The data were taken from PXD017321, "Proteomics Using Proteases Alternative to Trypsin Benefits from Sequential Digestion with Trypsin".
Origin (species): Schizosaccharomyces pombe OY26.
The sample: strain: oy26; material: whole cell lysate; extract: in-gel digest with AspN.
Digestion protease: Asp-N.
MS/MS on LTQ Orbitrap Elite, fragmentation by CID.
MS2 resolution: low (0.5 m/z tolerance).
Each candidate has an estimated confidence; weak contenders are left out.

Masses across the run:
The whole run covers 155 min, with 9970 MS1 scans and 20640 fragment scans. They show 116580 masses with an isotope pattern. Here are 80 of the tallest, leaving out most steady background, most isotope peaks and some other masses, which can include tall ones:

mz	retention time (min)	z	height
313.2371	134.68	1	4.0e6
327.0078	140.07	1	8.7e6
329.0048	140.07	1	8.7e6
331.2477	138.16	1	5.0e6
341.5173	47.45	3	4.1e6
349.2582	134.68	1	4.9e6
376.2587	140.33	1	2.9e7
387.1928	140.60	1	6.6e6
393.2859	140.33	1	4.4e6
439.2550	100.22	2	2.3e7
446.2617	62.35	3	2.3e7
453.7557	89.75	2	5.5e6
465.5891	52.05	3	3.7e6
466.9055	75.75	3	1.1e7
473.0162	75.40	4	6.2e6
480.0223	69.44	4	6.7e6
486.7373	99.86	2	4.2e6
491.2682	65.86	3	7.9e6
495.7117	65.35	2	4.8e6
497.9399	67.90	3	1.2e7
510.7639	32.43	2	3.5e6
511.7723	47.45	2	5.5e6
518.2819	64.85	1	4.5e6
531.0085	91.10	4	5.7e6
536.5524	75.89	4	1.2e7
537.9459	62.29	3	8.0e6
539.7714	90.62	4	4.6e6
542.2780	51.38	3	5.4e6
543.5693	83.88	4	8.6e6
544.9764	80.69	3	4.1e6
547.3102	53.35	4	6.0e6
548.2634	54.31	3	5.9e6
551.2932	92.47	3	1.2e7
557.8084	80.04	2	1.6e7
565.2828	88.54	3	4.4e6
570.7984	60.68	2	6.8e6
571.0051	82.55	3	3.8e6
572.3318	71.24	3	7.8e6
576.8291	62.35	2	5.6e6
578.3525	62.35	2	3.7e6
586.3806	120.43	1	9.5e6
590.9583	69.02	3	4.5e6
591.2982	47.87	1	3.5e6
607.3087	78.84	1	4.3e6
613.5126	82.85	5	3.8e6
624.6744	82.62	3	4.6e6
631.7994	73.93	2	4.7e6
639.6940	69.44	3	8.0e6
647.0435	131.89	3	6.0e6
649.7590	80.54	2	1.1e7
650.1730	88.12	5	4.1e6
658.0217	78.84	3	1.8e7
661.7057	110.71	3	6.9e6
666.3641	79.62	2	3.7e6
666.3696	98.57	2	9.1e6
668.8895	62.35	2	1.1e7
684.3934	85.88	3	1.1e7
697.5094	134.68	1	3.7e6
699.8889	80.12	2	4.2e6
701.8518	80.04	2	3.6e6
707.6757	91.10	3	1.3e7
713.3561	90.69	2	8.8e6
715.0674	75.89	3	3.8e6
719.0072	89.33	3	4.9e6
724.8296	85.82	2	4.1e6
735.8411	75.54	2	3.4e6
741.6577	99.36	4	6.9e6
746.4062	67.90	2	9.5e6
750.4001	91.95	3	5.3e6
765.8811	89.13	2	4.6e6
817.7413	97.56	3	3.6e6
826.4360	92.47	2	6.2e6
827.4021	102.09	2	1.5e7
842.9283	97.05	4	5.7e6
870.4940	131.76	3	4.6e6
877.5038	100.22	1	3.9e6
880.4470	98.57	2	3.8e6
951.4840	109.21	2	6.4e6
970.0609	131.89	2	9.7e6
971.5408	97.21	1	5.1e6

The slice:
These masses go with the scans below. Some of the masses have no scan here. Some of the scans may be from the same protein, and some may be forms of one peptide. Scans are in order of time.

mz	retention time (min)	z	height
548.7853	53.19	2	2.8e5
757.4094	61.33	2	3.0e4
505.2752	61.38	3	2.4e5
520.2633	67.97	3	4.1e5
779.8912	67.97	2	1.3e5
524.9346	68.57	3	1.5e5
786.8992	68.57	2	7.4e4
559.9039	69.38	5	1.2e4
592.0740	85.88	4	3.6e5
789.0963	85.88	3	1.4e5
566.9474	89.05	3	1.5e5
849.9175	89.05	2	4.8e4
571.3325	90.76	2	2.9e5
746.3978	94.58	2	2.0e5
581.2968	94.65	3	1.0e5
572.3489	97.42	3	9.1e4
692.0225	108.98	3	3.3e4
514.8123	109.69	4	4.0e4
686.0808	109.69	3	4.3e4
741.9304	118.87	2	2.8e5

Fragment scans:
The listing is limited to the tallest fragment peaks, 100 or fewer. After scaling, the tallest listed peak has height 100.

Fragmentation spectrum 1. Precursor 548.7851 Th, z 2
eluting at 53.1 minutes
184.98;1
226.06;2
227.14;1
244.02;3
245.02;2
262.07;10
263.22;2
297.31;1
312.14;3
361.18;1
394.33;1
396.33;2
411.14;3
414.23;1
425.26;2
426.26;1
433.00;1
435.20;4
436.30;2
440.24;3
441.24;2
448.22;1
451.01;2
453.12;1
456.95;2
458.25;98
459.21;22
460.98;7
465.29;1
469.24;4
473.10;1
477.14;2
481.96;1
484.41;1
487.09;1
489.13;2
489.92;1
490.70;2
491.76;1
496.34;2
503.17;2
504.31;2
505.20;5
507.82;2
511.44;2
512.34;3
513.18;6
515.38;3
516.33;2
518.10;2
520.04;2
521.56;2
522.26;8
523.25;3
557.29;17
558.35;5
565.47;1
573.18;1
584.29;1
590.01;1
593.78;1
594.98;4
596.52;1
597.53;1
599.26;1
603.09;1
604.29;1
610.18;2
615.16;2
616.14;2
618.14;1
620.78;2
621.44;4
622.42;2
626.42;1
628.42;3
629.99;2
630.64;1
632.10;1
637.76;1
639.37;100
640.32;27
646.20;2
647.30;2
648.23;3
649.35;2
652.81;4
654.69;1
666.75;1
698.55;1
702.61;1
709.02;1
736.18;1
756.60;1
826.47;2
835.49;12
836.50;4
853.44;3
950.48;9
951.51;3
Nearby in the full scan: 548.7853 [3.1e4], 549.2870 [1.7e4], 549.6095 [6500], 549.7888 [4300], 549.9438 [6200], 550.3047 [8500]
Possible peptides:
#1 DKGPAAVPVDQ (confidence 99%)
From: ATP-dependent RNA helicase ded1 (ded1, O13370)
Interpreted peaks:
262.07,y2+
458.25,y4+
557.29,y5+
628.42,y6+
853.44,y9+
469.24,b5+
639.37,b7+
835.49,b9+
950.48,b10+
440.24,y4-H2O+
226.06,b2-H2O+
522.26,b6-H2O+
621.44,b7-H2O+
459.21,y4+ isotope
558.35,y5+ isotope
622.42,b7-H2O+ isotope
640.32,b7+ isotope
951.51,b10+ isotope

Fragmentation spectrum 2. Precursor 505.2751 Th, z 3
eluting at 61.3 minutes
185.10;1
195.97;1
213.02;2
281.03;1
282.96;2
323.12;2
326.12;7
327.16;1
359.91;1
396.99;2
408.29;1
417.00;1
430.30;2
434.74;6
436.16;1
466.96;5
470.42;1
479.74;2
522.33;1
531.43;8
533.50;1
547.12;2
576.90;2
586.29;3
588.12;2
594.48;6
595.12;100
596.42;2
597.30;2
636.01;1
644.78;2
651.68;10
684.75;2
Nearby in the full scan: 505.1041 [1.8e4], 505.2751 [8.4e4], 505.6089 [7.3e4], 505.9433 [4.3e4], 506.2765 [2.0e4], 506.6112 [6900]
Possible peptides:
#1 DPIPEGTIIKKESS (confidence 60%)
From: Uncharacterized protein C458.02c (SPAC458.02c, Q9P3W6), if the peptide is right
Interpreted peaks:
595.12,y11++
651.68,y12++
434.74,y12+++
466.96,y13+++
326.12,b3+

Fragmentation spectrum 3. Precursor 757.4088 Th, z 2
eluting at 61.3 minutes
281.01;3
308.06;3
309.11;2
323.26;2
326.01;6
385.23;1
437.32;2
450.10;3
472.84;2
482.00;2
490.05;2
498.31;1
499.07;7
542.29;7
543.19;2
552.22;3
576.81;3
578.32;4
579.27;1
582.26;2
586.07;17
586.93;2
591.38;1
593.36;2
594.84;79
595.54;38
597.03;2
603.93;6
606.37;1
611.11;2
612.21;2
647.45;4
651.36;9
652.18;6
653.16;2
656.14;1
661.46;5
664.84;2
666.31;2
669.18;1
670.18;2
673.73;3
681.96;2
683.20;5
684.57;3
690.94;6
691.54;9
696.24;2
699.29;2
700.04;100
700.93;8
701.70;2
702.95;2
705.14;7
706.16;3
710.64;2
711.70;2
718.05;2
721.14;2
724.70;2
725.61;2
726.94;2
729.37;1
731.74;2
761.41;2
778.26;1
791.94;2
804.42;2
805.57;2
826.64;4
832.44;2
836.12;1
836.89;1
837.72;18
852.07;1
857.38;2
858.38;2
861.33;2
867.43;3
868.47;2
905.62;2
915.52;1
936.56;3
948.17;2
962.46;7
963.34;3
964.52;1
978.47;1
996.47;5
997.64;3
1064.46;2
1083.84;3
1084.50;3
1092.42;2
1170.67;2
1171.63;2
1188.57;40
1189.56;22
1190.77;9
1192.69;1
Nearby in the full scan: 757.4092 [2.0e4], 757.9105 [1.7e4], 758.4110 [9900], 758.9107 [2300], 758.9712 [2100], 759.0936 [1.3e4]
Possible peptides:
#1 DPIPEGTIIKKESS (confidence 99%)
From: Uncharacterized protein C458.02c (SPAC458.02c, Q9P3W6)
Interpreted peaks:
450.10,y4+
578.32,y5+
691.54,y6+
962.46,y9+
1188.57,y11+
594.84,y11++
651.36,y12++
700.04,y13++
326.01,b3+
552.22,b5+
936.56,b9+
1064.46,b10+
1171.63,y11-NH3+
586.07,y11-H2O++
308.06,b3-H2O+
579.27,y5+ isotope
963.34,y9+ isotope
1189.56,y11+ isotope

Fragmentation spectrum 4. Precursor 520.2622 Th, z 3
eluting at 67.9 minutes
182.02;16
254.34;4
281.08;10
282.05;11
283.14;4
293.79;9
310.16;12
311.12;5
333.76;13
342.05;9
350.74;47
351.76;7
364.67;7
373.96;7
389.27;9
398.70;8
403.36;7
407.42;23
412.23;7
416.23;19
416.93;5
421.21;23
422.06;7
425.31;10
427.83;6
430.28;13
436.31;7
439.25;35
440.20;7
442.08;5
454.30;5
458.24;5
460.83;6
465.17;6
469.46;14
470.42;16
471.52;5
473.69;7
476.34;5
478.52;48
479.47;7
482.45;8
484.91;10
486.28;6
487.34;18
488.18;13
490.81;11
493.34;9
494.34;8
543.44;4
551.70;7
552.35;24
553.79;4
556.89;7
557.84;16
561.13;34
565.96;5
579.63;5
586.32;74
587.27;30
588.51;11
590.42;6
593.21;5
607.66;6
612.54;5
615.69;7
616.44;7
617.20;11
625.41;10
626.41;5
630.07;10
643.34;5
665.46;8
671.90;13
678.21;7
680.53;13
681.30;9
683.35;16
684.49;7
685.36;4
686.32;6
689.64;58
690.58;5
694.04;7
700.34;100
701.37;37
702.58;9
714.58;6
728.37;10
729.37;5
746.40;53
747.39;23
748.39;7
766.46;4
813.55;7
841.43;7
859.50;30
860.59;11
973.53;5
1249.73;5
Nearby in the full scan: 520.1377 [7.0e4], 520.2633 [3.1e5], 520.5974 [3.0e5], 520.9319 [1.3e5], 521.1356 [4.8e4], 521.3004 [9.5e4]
Possible peptides:
#1 DGTKVSTGINFEKY (confidence 99%)
From: ATP-dependent RNA helicase ded1 (ded1, O13370)
Interpreted peaks:
182.02,y1+
310.16,y2+
439.25,y3+
586.32,y4+
293.79,y4++
700.34,y5+
350.74,y5++
813.55,y6+
407.42,y6++
486.28,y8++
643.34,y11++
694.04,y12++
746.40,b8+
859.50,b9+
430.28,b9++
973.53,b10+
487.34,b10++
561.13,b11++
1249.73,b12+
625.41,b12++
689.64,b13++
683.35,y5-NH3+
728.37,b8-H2O+
841.43,b9-H2O+
478.52,b10-H2O++
680.53,b13-H2O++
421.21,y3-H2O+ or b9-H2O++
440.20,y3+ isotope
587.27,y4+ isotope
684.49,y5-NH3+ isotope
701.37,y5+ isotope
747.39,b8+ isotope
860.59,b9+ isotope

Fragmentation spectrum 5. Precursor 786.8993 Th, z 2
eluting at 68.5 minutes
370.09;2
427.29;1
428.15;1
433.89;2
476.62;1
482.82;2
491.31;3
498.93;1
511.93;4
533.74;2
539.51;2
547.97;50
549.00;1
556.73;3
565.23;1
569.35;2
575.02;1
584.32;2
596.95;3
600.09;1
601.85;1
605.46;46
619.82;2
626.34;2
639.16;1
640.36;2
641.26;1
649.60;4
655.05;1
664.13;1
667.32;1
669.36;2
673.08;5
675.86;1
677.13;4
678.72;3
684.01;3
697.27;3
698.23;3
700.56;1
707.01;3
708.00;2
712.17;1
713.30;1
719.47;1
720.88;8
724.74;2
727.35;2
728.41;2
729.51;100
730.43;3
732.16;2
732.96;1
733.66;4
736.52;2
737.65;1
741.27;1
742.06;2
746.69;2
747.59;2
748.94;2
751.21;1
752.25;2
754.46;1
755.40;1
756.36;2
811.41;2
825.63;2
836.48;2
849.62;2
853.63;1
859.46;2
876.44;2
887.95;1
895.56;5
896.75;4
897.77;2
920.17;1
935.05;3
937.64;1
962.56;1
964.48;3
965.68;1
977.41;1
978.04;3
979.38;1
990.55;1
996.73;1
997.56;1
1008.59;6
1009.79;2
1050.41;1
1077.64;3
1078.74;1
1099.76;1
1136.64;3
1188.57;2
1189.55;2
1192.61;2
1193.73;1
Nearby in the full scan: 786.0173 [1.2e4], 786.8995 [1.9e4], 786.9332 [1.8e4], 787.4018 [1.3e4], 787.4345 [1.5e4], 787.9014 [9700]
Possible peptides:
#1 DIRAQIRQIDQGC(cam) (confidence 99%)
From: ATP-dependent RNA helicase ded1 (ded1, O13370)
Interpreted peaks:
1188.57,y10+
673.08,y11++
729.51,y12++
697.27,b6+
547.97,b9++
605.46,b10++
859.46,y7-NH3+
836.48,b7-NH3+
964.48,b8-NH3+
1077.64,b9-NH3+
1192.61,b10-NH3+
965.68,b8-NH3+ isotope
1078.74,b9-NH3+ isotope
1189.55,y10+ isotope
1193.73,b10-NH3+ isotope

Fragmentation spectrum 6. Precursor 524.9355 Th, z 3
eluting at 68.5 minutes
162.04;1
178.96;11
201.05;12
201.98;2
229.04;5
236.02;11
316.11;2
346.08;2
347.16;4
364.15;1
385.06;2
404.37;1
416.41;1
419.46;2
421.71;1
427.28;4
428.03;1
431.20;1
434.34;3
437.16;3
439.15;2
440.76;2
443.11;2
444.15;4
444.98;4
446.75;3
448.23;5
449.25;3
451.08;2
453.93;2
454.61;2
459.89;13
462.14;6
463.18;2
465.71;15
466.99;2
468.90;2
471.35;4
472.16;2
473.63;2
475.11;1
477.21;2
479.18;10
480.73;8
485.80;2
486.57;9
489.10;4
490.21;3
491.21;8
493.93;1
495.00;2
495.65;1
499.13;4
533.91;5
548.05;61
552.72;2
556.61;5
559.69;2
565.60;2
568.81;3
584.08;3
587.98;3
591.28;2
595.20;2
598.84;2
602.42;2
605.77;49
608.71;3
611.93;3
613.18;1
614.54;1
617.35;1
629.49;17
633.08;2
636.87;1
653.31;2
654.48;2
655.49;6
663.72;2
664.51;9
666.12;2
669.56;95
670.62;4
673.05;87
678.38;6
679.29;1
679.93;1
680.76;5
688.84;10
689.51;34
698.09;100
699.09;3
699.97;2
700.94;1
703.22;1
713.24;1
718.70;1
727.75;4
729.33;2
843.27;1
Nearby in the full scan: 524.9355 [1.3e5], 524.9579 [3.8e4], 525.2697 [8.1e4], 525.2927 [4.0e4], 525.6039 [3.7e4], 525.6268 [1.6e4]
Same neutral mass as scan 5, at another charge and at about the same time. Recurring here: scan 5's b9++, b10++ and y11++.
Possible peptides:
#1 DIRAQIRQIDQGC(cam) (confidence 99%)
From: ATP-dependent RNA helicase ded1 (ded1, O13370)
Interpreted peaks:
178.96,y1+
236.02,y2+
479.18,y4+
673.05,y11++
229.04,b2+
427.28,b7++
491.21,b8++
548.05,b9++
605.77,b10++
669.56,b11++
698.09,b12++
465.71,b12+++
480.73,y12-H2O+++
688.84,b12-H2O++
201.05,a2+

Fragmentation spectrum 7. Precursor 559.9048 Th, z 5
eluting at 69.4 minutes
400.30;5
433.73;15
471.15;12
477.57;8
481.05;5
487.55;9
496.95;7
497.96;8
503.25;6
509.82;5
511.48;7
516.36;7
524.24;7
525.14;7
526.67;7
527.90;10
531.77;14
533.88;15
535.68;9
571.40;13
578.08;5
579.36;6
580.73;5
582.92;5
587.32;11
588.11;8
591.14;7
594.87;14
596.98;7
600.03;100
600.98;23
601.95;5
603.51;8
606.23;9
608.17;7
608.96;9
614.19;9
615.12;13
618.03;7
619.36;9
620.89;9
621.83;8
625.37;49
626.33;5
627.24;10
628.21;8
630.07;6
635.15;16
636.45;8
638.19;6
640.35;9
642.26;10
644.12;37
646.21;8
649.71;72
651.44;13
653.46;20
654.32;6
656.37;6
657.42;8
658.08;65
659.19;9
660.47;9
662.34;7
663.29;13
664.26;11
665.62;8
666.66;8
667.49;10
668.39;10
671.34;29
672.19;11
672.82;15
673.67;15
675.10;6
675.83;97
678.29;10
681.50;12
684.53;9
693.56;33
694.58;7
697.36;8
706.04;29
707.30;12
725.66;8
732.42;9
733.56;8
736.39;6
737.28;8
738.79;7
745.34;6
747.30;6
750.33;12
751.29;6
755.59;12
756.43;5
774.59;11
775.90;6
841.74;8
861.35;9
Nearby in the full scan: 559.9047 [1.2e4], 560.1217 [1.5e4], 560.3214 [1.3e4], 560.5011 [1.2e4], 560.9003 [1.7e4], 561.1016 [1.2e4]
Possible peptides: unknown

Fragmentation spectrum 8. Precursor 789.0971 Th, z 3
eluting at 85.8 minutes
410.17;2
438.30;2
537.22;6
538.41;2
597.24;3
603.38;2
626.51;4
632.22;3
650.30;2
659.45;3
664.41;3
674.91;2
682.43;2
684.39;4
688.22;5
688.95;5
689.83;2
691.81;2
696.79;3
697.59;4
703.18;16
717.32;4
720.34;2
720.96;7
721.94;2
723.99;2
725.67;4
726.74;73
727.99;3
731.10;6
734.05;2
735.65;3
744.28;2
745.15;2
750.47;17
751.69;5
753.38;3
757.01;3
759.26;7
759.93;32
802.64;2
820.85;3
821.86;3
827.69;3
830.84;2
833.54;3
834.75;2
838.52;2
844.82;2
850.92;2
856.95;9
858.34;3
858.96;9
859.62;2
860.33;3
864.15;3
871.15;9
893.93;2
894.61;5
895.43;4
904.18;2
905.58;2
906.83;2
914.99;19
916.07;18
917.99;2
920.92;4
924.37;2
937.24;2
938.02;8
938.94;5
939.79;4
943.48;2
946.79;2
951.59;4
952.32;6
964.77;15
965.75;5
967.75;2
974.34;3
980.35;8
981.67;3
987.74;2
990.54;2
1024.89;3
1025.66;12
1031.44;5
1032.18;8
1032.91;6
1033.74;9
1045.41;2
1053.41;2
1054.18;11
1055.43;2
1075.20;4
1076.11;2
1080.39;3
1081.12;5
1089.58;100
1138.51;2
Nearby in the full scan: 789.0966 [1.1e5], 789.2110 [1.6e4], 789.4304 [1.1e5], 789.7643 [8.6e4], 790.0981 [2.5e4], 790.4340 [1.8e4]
Possible peptides:
#1 DGQHVIGARNTLLERQLFGAVA (confidence 99%)
From: ATP-dependent RNA helicase ded1 (ded1, O13370)
Interpreted peaks:
858.96,y16++
914.99,y17++
964.77,y18++
537.22,b5+
650.30,b6+
1089.58,b20++
726.74,b20+++
750.47,a8+
538.41,b5+ isotope

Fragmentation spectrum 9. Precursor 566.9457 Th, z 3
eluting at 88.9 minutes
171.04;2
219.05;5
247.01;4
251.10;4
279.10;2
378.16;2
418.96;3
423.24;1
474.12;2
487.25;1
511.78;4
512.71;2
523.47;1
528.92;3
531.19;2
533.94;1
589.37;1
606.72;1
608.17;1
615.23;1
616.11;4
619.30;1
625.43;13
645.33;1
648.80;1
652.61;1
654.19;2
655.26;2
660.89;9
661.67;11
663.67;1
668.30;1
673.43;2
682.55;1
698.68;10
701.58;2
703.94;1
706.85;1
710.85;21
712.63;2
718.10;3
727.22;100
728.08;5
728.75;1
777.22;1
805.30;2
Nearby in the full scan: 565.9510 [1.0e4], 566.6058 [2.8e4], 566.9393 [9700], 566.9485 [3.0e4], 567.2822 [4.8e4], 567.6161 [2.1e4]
Possible peptides:
#1 DMGFEPQIRHIVEGA (confidence 99%)
From: ATP-dependent RNA helicase ded1 (ded1, O13370)
Interpreted peaks:
625.43,y6+
511.78,y9++
698.68,y12++
727.22,y13++
247.01,b2+
712.63,b12++
718.10,y13-H2O++
219.05,a2+

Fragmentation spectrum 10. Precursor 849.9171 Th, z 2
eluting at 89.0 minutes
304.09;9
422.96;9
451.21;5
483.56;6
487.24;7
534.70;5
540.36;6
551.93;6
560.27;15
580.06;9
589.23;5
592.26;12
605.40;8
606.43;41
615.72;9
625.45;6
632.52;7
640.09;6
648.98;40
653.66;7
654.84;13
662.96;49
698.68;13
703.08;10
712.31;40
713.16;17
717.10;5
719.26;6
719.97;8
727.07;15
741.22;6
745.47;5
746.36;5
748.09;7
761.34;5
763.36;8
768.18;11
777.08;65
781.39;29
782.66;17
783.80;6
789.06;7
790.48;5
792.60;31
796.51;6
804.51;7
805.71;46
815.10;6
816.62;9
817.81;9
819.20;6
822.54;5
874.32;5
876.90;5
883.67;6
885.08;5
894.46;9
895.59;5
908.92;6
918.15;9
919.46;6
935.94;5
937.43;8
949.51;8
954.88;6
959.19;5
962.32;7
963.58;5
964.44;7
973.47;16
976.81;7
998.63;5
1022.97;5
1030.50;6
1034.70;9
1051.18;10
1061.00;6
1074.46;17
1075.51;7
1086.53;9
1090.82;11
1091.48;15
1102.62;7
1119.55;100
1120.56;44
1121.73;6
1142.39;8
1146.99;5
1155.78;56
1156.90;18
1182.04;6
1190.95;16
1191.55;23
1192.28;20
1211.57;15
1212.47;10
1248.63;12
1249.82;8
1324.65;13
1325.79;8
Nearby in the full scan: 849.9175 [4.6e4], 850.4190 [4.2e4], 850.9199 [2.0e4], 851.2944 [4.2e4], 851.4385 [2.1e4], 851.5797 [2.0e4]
Possible peptides:
#1 DMGFEPQIRHIVEGA (confidence 99%)
From: ATP-dependent RNA helicase ded1 (ded1, O13370)
Interpreted peaks:
781.39,y7+
894.46,y8+
1119.55,y10+
560.27,y10++
1248.63,y11+
727.07,y13++
792.60,y14++
304.09,b3+
451.21,b4+
580.06,b5+
1074.46,b9+
1211.57,b10+
606.43,b10++
1324.65,b11+
662.96,b11++
712.31,b12++
777.08,b13++
805.71,b14++
763.36,y7-H2O+
1102.62,y10-NH3+
895.59,y8+ isotope
1075.51,b9+ isotope
1120.56,y10+ isotope
1212.47,b10+ isotope
1249.82,y11+ isotope
1325.79,b11+ isotope

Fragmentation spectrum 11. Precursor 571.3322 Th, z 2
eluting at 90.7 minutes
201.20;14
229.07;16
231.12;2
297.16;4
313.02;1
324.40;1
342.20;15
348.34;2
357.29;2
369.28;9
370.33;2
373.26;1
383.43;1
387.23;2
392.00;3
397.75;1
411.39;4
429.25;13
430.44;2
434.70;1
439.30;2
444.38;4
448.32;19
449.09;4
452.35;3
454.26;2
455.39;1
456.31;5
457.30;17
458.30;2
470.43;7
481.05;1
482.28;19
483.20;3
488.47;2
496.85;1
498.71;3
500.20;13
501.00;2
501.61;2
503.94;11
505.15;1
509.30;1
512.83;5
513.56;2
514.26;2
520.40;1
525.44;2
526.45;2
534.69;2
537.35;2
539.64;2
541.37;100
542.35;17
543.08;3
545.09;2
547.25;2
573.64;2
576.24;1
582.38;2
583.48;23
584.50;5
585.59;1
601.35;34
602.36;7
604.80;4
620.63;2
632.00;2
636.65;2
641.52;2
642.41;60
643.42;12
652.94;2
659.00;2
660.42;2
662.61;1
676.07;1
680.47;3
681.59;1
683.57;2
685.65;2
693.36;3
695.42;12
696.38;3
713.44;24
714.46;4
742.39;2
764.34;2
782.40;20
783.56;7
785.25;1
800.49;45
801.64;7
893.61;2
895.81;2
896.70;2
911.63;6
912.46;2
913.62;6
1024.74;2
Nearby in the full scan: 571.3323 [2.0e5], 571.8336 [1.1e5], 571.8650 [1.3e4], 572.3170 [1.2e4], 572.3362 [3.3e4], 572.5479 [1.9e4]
Possible peptides:
#1 DLLSATPGRLV (confidence 99%)
From: ATP-dependent RNA helicase ded1 (ded1, O13370)
Interpreted peaks:
231.12,y2+
444.38,y4+
541.37,y5+
642.41,y6+
713.44,y7+
800.49,y8+
913.62,y9+
457.30,y9++
229.07,b2+
342.20,b3+
429.25,b4+
500.20,b5+
601.35,b6+
911.63,b9+
1024.74,b10+
369.28,y3-H2O+
695.42,y7-H2O+
782.40,y8-H2O+
448.32,y9-H2O++
411.39,b4-H2O+
482.28,b5-H2O+
680.47,b7-H2O+
503.94,b10-H2O++
201.20,a2+
370.33,y3-H2O+ isotope
430.44,b4+ isotope
483.20,b5-H2O+ isotope
542.35,y5+ isotope
602.36,b6+ isotope
643.42,y6+ isotope
681.59,b7-H2O+ isotope
714.46,y7+ isotope
783.56,y8-H2O+ isotope
801.64,y8+ isotope
912.46,b9+ isotope

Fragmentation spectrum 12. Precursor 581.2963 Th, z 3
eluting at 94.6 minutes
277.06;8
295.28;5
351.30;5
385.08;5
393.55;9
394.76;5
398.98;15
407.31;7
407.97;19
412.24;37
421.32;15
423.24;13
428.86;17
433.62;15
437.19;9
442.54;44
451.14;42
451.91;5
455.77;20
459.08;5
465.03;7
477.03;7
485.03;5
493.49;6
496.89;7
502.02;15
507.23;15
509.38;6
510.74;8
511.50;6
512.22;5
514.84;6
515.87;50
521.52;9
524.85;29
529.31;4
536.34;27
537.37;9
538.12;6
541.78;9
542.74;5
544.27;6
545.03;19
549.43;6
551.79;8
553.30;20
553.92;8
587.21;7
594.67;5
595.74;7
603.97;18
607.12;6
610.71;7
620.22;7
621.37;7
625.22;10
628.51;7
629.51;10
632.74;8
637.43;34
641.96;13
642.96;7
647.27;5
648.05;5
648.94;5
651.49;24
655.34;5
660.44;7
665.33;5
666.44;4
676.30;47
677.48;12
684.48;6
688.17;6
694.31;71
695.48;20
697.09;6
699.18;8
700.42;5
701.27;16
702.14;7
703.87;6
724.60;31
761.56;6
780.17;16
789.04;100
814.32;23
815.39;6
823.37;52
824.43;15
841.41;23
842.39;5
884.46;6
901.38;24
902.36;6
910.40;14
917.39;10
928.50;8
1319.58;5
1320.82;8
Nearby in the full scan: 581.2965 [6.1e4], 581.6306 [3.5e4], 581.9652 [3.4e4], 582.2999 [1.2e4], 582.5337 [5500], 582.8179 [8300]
Possible peptides:
#1 DSDRLNLSFGTIKEF (confidence 99%)
From: Uncharacterized protein C458.02c (SPAC458.02c, Q9P3W6)
Interpreted peaks:
423.24,y3+
536.34,y4+
637.43,y5+
694.31,y6+
841.41,y7+
421.32,y7++
928.50,y8+
521.52,y9++
587.21,b5+
701.27,b6+
814.32,b7+
407.97,b7++
901.38,b8+
451.14,b8++
524.85,b9++
553.30,b10++
603.97,b11++
1319.58,b12+
660.44,b12++
724.60,b13++
789.04,b14++
277.06,y2-H2O+
676.30,y6-H2O+
412.24,y7-H2O++
910.40,y8-H2O+
455.77,y8-H2O++
515.87,b9-H2O++
651.49,b12-H2O++
537.37,y4+ isotope
677.48,y6-H2O+ isotope
695.48,y6+ isotope
702.14,b6+ isotope
815.39,b7+ isotope
842.39,y7+ isotope
902.36,b8+ isotope

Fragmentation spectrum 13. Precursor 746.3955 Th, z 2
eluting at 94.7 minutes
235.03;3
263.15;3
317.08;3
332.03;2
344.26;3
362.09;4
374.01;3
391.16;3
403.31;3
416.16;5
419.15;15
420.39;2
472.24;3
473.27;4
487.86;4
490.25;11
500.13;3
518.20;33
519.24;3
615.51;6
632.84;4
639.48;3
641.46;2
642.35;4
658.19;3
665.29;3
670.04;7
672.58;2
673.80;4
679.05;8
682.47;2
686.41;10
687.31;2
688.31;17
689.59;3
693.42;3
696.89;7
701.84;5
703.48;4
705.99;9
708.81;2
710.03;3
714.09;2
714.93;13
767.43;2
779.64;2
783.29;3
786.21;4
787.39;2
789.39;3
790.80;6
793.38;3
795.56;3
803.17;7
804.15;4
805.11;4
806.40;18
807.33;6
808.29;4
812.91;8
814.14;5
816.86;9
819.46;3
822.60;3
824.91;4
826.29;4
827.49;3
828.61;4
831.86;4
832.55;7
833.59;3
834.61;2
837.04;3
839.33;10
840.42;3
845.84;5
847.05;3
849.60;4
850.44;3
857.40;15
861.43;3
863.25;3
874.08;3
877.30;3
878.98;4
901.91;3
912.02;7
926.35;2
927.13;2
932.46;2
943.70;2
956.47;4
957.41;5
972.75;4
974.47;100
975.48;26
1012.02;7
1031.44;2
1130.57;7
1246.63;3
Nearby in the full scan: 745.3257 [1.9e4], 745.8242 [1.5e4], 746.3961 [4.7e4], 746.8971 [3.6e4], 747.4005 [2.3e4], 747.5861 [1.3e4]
Possible peptides:
#1 DFVGVPAPFTKSQV (confidence 99%)
From: Uncharacterized protein C458.02c (SPAC458.02c, Q9P3W6)
Interpreted peaks:
806.40,y7+
974.47,y9+
1130.57,y11+
263.15,b2+
362.09,b3+
419.15,b4+
518.20,b5+
686.41,b7+
783.29,b8+
1031.44,b10+
1246.63,b12+
789.39,y7-NH3+
956.47,y9-H2O+
500.13,b5-H2O+
235.03,a2+
391.16,a4+
490.25,a5+
519.24,b5+ isotope
687.31,b7+ isotope
807.33,y7+ isotope
975.48,y9+ isotope

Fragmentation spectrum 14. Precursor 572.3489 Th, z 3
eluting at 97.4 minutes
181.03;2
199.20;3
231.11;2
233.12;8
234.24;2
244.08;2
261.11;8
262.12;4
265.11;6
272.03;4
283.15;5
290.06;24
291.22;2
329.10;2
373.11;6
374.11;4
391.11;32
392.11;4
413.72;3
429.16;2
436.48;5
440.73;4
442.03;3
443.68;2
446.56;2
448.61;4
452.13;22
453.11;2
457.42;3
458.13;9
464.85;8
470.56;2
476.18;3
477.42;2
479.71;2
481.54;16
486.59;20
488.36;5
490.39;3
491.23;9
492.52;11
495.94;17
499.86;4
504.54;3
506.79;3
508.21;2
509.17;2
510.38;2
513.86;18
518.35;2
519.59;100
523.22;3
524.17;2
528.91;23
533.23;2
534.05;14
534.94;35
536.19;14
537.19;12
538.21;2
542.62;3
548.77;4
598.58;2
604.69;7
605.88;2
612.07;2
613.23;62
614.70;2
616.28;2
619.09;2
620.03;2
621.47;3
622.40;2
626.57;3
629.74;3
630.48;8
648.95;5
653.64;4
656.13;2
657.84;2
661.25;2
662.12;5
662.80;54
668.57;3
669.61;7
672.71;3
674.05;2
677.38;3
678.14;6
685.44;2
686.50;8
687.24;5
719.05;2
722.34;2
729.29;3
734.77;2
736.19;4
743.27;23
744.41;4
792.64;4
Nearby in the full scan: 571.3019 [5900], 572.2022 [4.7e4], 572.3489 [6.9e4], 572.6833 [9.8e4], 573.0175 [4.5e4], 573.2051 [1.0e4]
Possible peptides:
#1 DRGRISLANIKFLVL (confidence 99%)
From: ATP-dependent RNA helicase ded1 (ded1, O13370)
Interpreted peaks:
231.11,y2+
491.23,y4+
534.05,y14+++
329.10,b3+
492.52,b9++
613.23,b11++
458.13,b12+++
743.27,b13++
495.94,b13+++
528.91,b14+++
391.11,b7-H2O++ or b7-NH3++

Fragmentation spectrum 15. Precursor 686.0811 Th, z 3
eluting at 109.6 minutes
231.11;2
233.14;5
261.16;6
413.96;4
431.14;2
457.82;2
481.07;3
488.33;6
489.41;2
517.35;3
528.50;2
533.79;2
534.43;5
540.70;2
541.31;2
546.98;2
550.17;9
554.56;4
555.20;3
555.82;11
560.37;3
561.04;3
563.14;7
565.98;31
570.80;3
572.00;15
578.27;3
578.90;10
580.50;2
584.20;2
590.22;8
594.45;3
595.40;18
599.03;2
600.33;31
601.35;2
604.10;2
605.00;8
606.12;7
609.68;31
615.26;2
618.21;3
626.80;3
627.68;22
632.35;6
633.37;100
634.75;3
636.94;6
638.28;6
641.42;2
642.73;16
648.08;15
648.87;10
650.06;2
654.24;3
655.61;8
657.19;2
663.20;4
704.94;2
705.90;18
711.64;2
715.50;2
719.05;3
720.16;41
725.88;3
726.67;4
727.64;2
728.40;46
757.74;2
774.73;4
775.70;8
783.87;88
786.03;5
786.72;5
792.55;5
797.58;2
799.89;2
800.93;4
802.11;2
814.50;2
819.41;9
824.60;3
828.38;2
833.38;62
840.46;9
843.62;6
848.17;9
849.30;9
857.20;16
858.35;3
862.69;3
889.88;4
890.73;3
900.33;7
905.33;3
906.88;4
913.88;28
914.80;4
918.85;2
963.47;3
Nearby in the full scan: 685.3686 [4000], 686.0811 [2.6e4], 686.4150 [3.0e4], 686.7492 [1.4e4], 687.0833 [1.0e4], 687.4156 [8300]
Relative to scan 14, the neutral mass is about 341.20 Da heavier. Recurring here: scan 14's y2+. Shifted by that mass, divided by the ion's charge: scan 14's b11++ to 783.87 (b14++ here), b12+++ to 572.00 (b15+++ here), b13++ to 913.88 (b16++ here), b13+++ to 609.68 (b16+++ here), b14+++ to 642.73 (b17+++ here).
Possible peptides:
#1 DLIDRGRISLANIKFLVL (confidence 99%)
From: ATP-dependent RNA helicase ded1 (ded1, O13370)
Interpreted peaks:
231.11,y2+
648.08,y17+++
783.87,b14++
857.20,b15++
572.00,b15+++
913.88,b16++
609.68,b16+++
642.73,b17+++
595.40,b5-H2O+
848.17,b15-H2O++

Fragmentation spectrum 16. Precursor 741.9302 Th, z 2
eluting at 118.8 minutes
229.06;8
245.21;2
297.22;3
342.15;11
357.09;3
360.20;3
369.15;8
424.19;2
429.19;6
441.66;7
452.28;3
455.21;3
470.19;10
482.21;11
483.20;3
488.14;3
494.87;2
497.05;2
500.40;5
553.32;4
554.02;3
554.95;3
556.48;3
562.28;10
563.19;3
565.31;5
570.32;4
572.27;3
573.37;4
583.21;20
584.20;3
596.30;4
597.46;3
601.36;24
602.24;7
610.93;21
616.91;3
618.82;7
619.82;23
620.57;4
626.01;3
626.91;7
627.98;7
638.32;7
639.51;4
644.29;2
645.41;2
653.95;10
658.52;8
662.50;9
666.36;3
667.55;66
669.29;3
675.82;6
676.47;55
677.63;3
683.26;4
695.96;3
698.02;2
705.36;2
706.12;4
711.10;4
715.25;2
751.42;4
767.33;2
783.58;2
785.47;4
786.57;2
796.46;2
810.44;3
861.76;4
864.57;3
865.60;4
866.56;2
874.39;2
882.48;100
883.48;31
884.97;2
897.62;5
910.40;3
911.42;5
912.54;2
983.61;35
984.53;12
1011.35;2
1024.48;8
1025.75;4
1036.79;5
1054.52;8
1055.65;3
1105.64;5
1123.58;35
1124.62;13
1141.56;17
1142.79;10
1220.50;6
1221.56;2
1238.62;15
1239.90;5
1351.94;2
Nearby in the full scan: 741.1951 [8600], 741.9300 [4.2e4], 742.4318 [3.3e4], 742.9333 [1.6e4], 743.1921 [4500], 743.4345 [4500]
Compared with scan 11, the neutral mass is about 341.20 Da heavier. Shared peaks include scan 11's b2+, b3+, b4+, b6+, b9+ and b10+. Moved by the same mass: scan 11's y2+ to 572.27 (y5+ here), y4+ to 785.47 (y7+ here), y5+ to 882.48 (y8+ here), y6+ to 983.61 (y9+ here), y7+ to 1054.52 (y10+ here).
Possible peptides:
#1 DLLSATPGRLVDLI (confidence 99%)
From: ATP-dependent RNA helicase ded1 (ded1, O13370)
Interpreted peaks:
245.21,y2+
360.20,y3+
572.27,y5+
785.47,y7+
882.48,y8+
983.61,y9+
1054.52,y10+
1141.56,y11+
229.06,b2+
342.15,b3+
429.19,b4+
601.36,b6+
911.42,b9+
1024.48,b10+
1123.58,b11+
1238.62,b12+
619.82,b12++
676.47,b13++
767.33,y7-H2O+
864.57,y8-H2O+
482.21,b5-H2O+
583.21,b6-H2O+
1105.64,b11-H2O+
610.93,b12-H2O++
667.55,b13-H2O++
573.37,a6+
562.28,b11++ or y11-H2O++
483.20,b5-H2O+ isotope
584.20,b6-H2O+ isotope
602.24,b6+ isotope
786.57,y7+ isotope
883.48,y8+ isotope
912.54,b9+ isotope
984.53,y9+ isotope
1055.65,y10+ isotope

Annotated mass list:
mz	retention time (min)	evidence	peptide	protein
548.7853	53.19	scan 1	DKGPAAVPVDQ	ded1
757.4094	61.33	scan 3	DPIPEGTIIKKESS	SPAC458.02c
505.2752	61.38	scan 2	DPIPEGTIIKKESS (uncertain)	SPAC458.02c, if the peptide is right
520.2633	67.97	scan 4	DGTKVSTGINFEKY	ded1
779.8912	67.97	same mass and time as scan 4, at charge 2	DGTKVSTGINFEKY	ded1
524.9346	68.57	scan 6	DIRAQIRQIDQGC(cam)	ded1
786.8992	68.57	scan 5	DIRAQIRQIDQGC(cam)	ded1
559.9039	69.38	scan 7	unassigned	-
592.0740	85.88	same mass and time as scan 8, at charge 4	DGQHVIGARNTLLERQLFGAVA	ded1
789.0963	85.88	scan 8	DGQHVIGARNTLLERQLFGAVA	ded1
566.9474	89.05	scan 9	DMGFEPQIRHIVEGA	ded1
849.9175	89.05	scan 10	DMGFEPQIRHIVEGA	ded1
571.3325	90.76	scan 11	DLLSATPGRLV	ded1
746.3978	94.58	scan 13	DFVGVPAPFTKSQV	SPAC458.02c
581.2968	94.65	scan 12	DSDRLNLSFGTIKEF	SPAC458.02c
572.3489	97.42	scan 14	DRGRISLANIKFLVL	ded1
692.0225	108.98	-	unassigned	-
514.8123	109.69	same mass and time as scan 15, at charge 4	DLIDRGRISLANIKFLVL	ded1
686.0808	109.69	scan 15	DLIDRGRISLANIKFLVL	ded1
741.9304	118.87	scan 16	DLLSATPGRLVDLI	ded1

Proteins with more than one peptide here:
- Scans 1, 4, 5, 6, 8, 9, 10, 11, 14, 15 and 16: 9 peptides of ATP-dependent RNA helicase ded1 (ded1, O13370). These scans cover residues 118-153, 233-243, 294-335 and 343-357 of its 636 residues.
- Scans 3, 12 and 13: 3 peptides of Uncharacterized protein C458.02c (SPAC458.02c, Q9P3W6). These scans cover residues 329-342 and 367-395 of its 468 residues. Scan 2 may belong here too.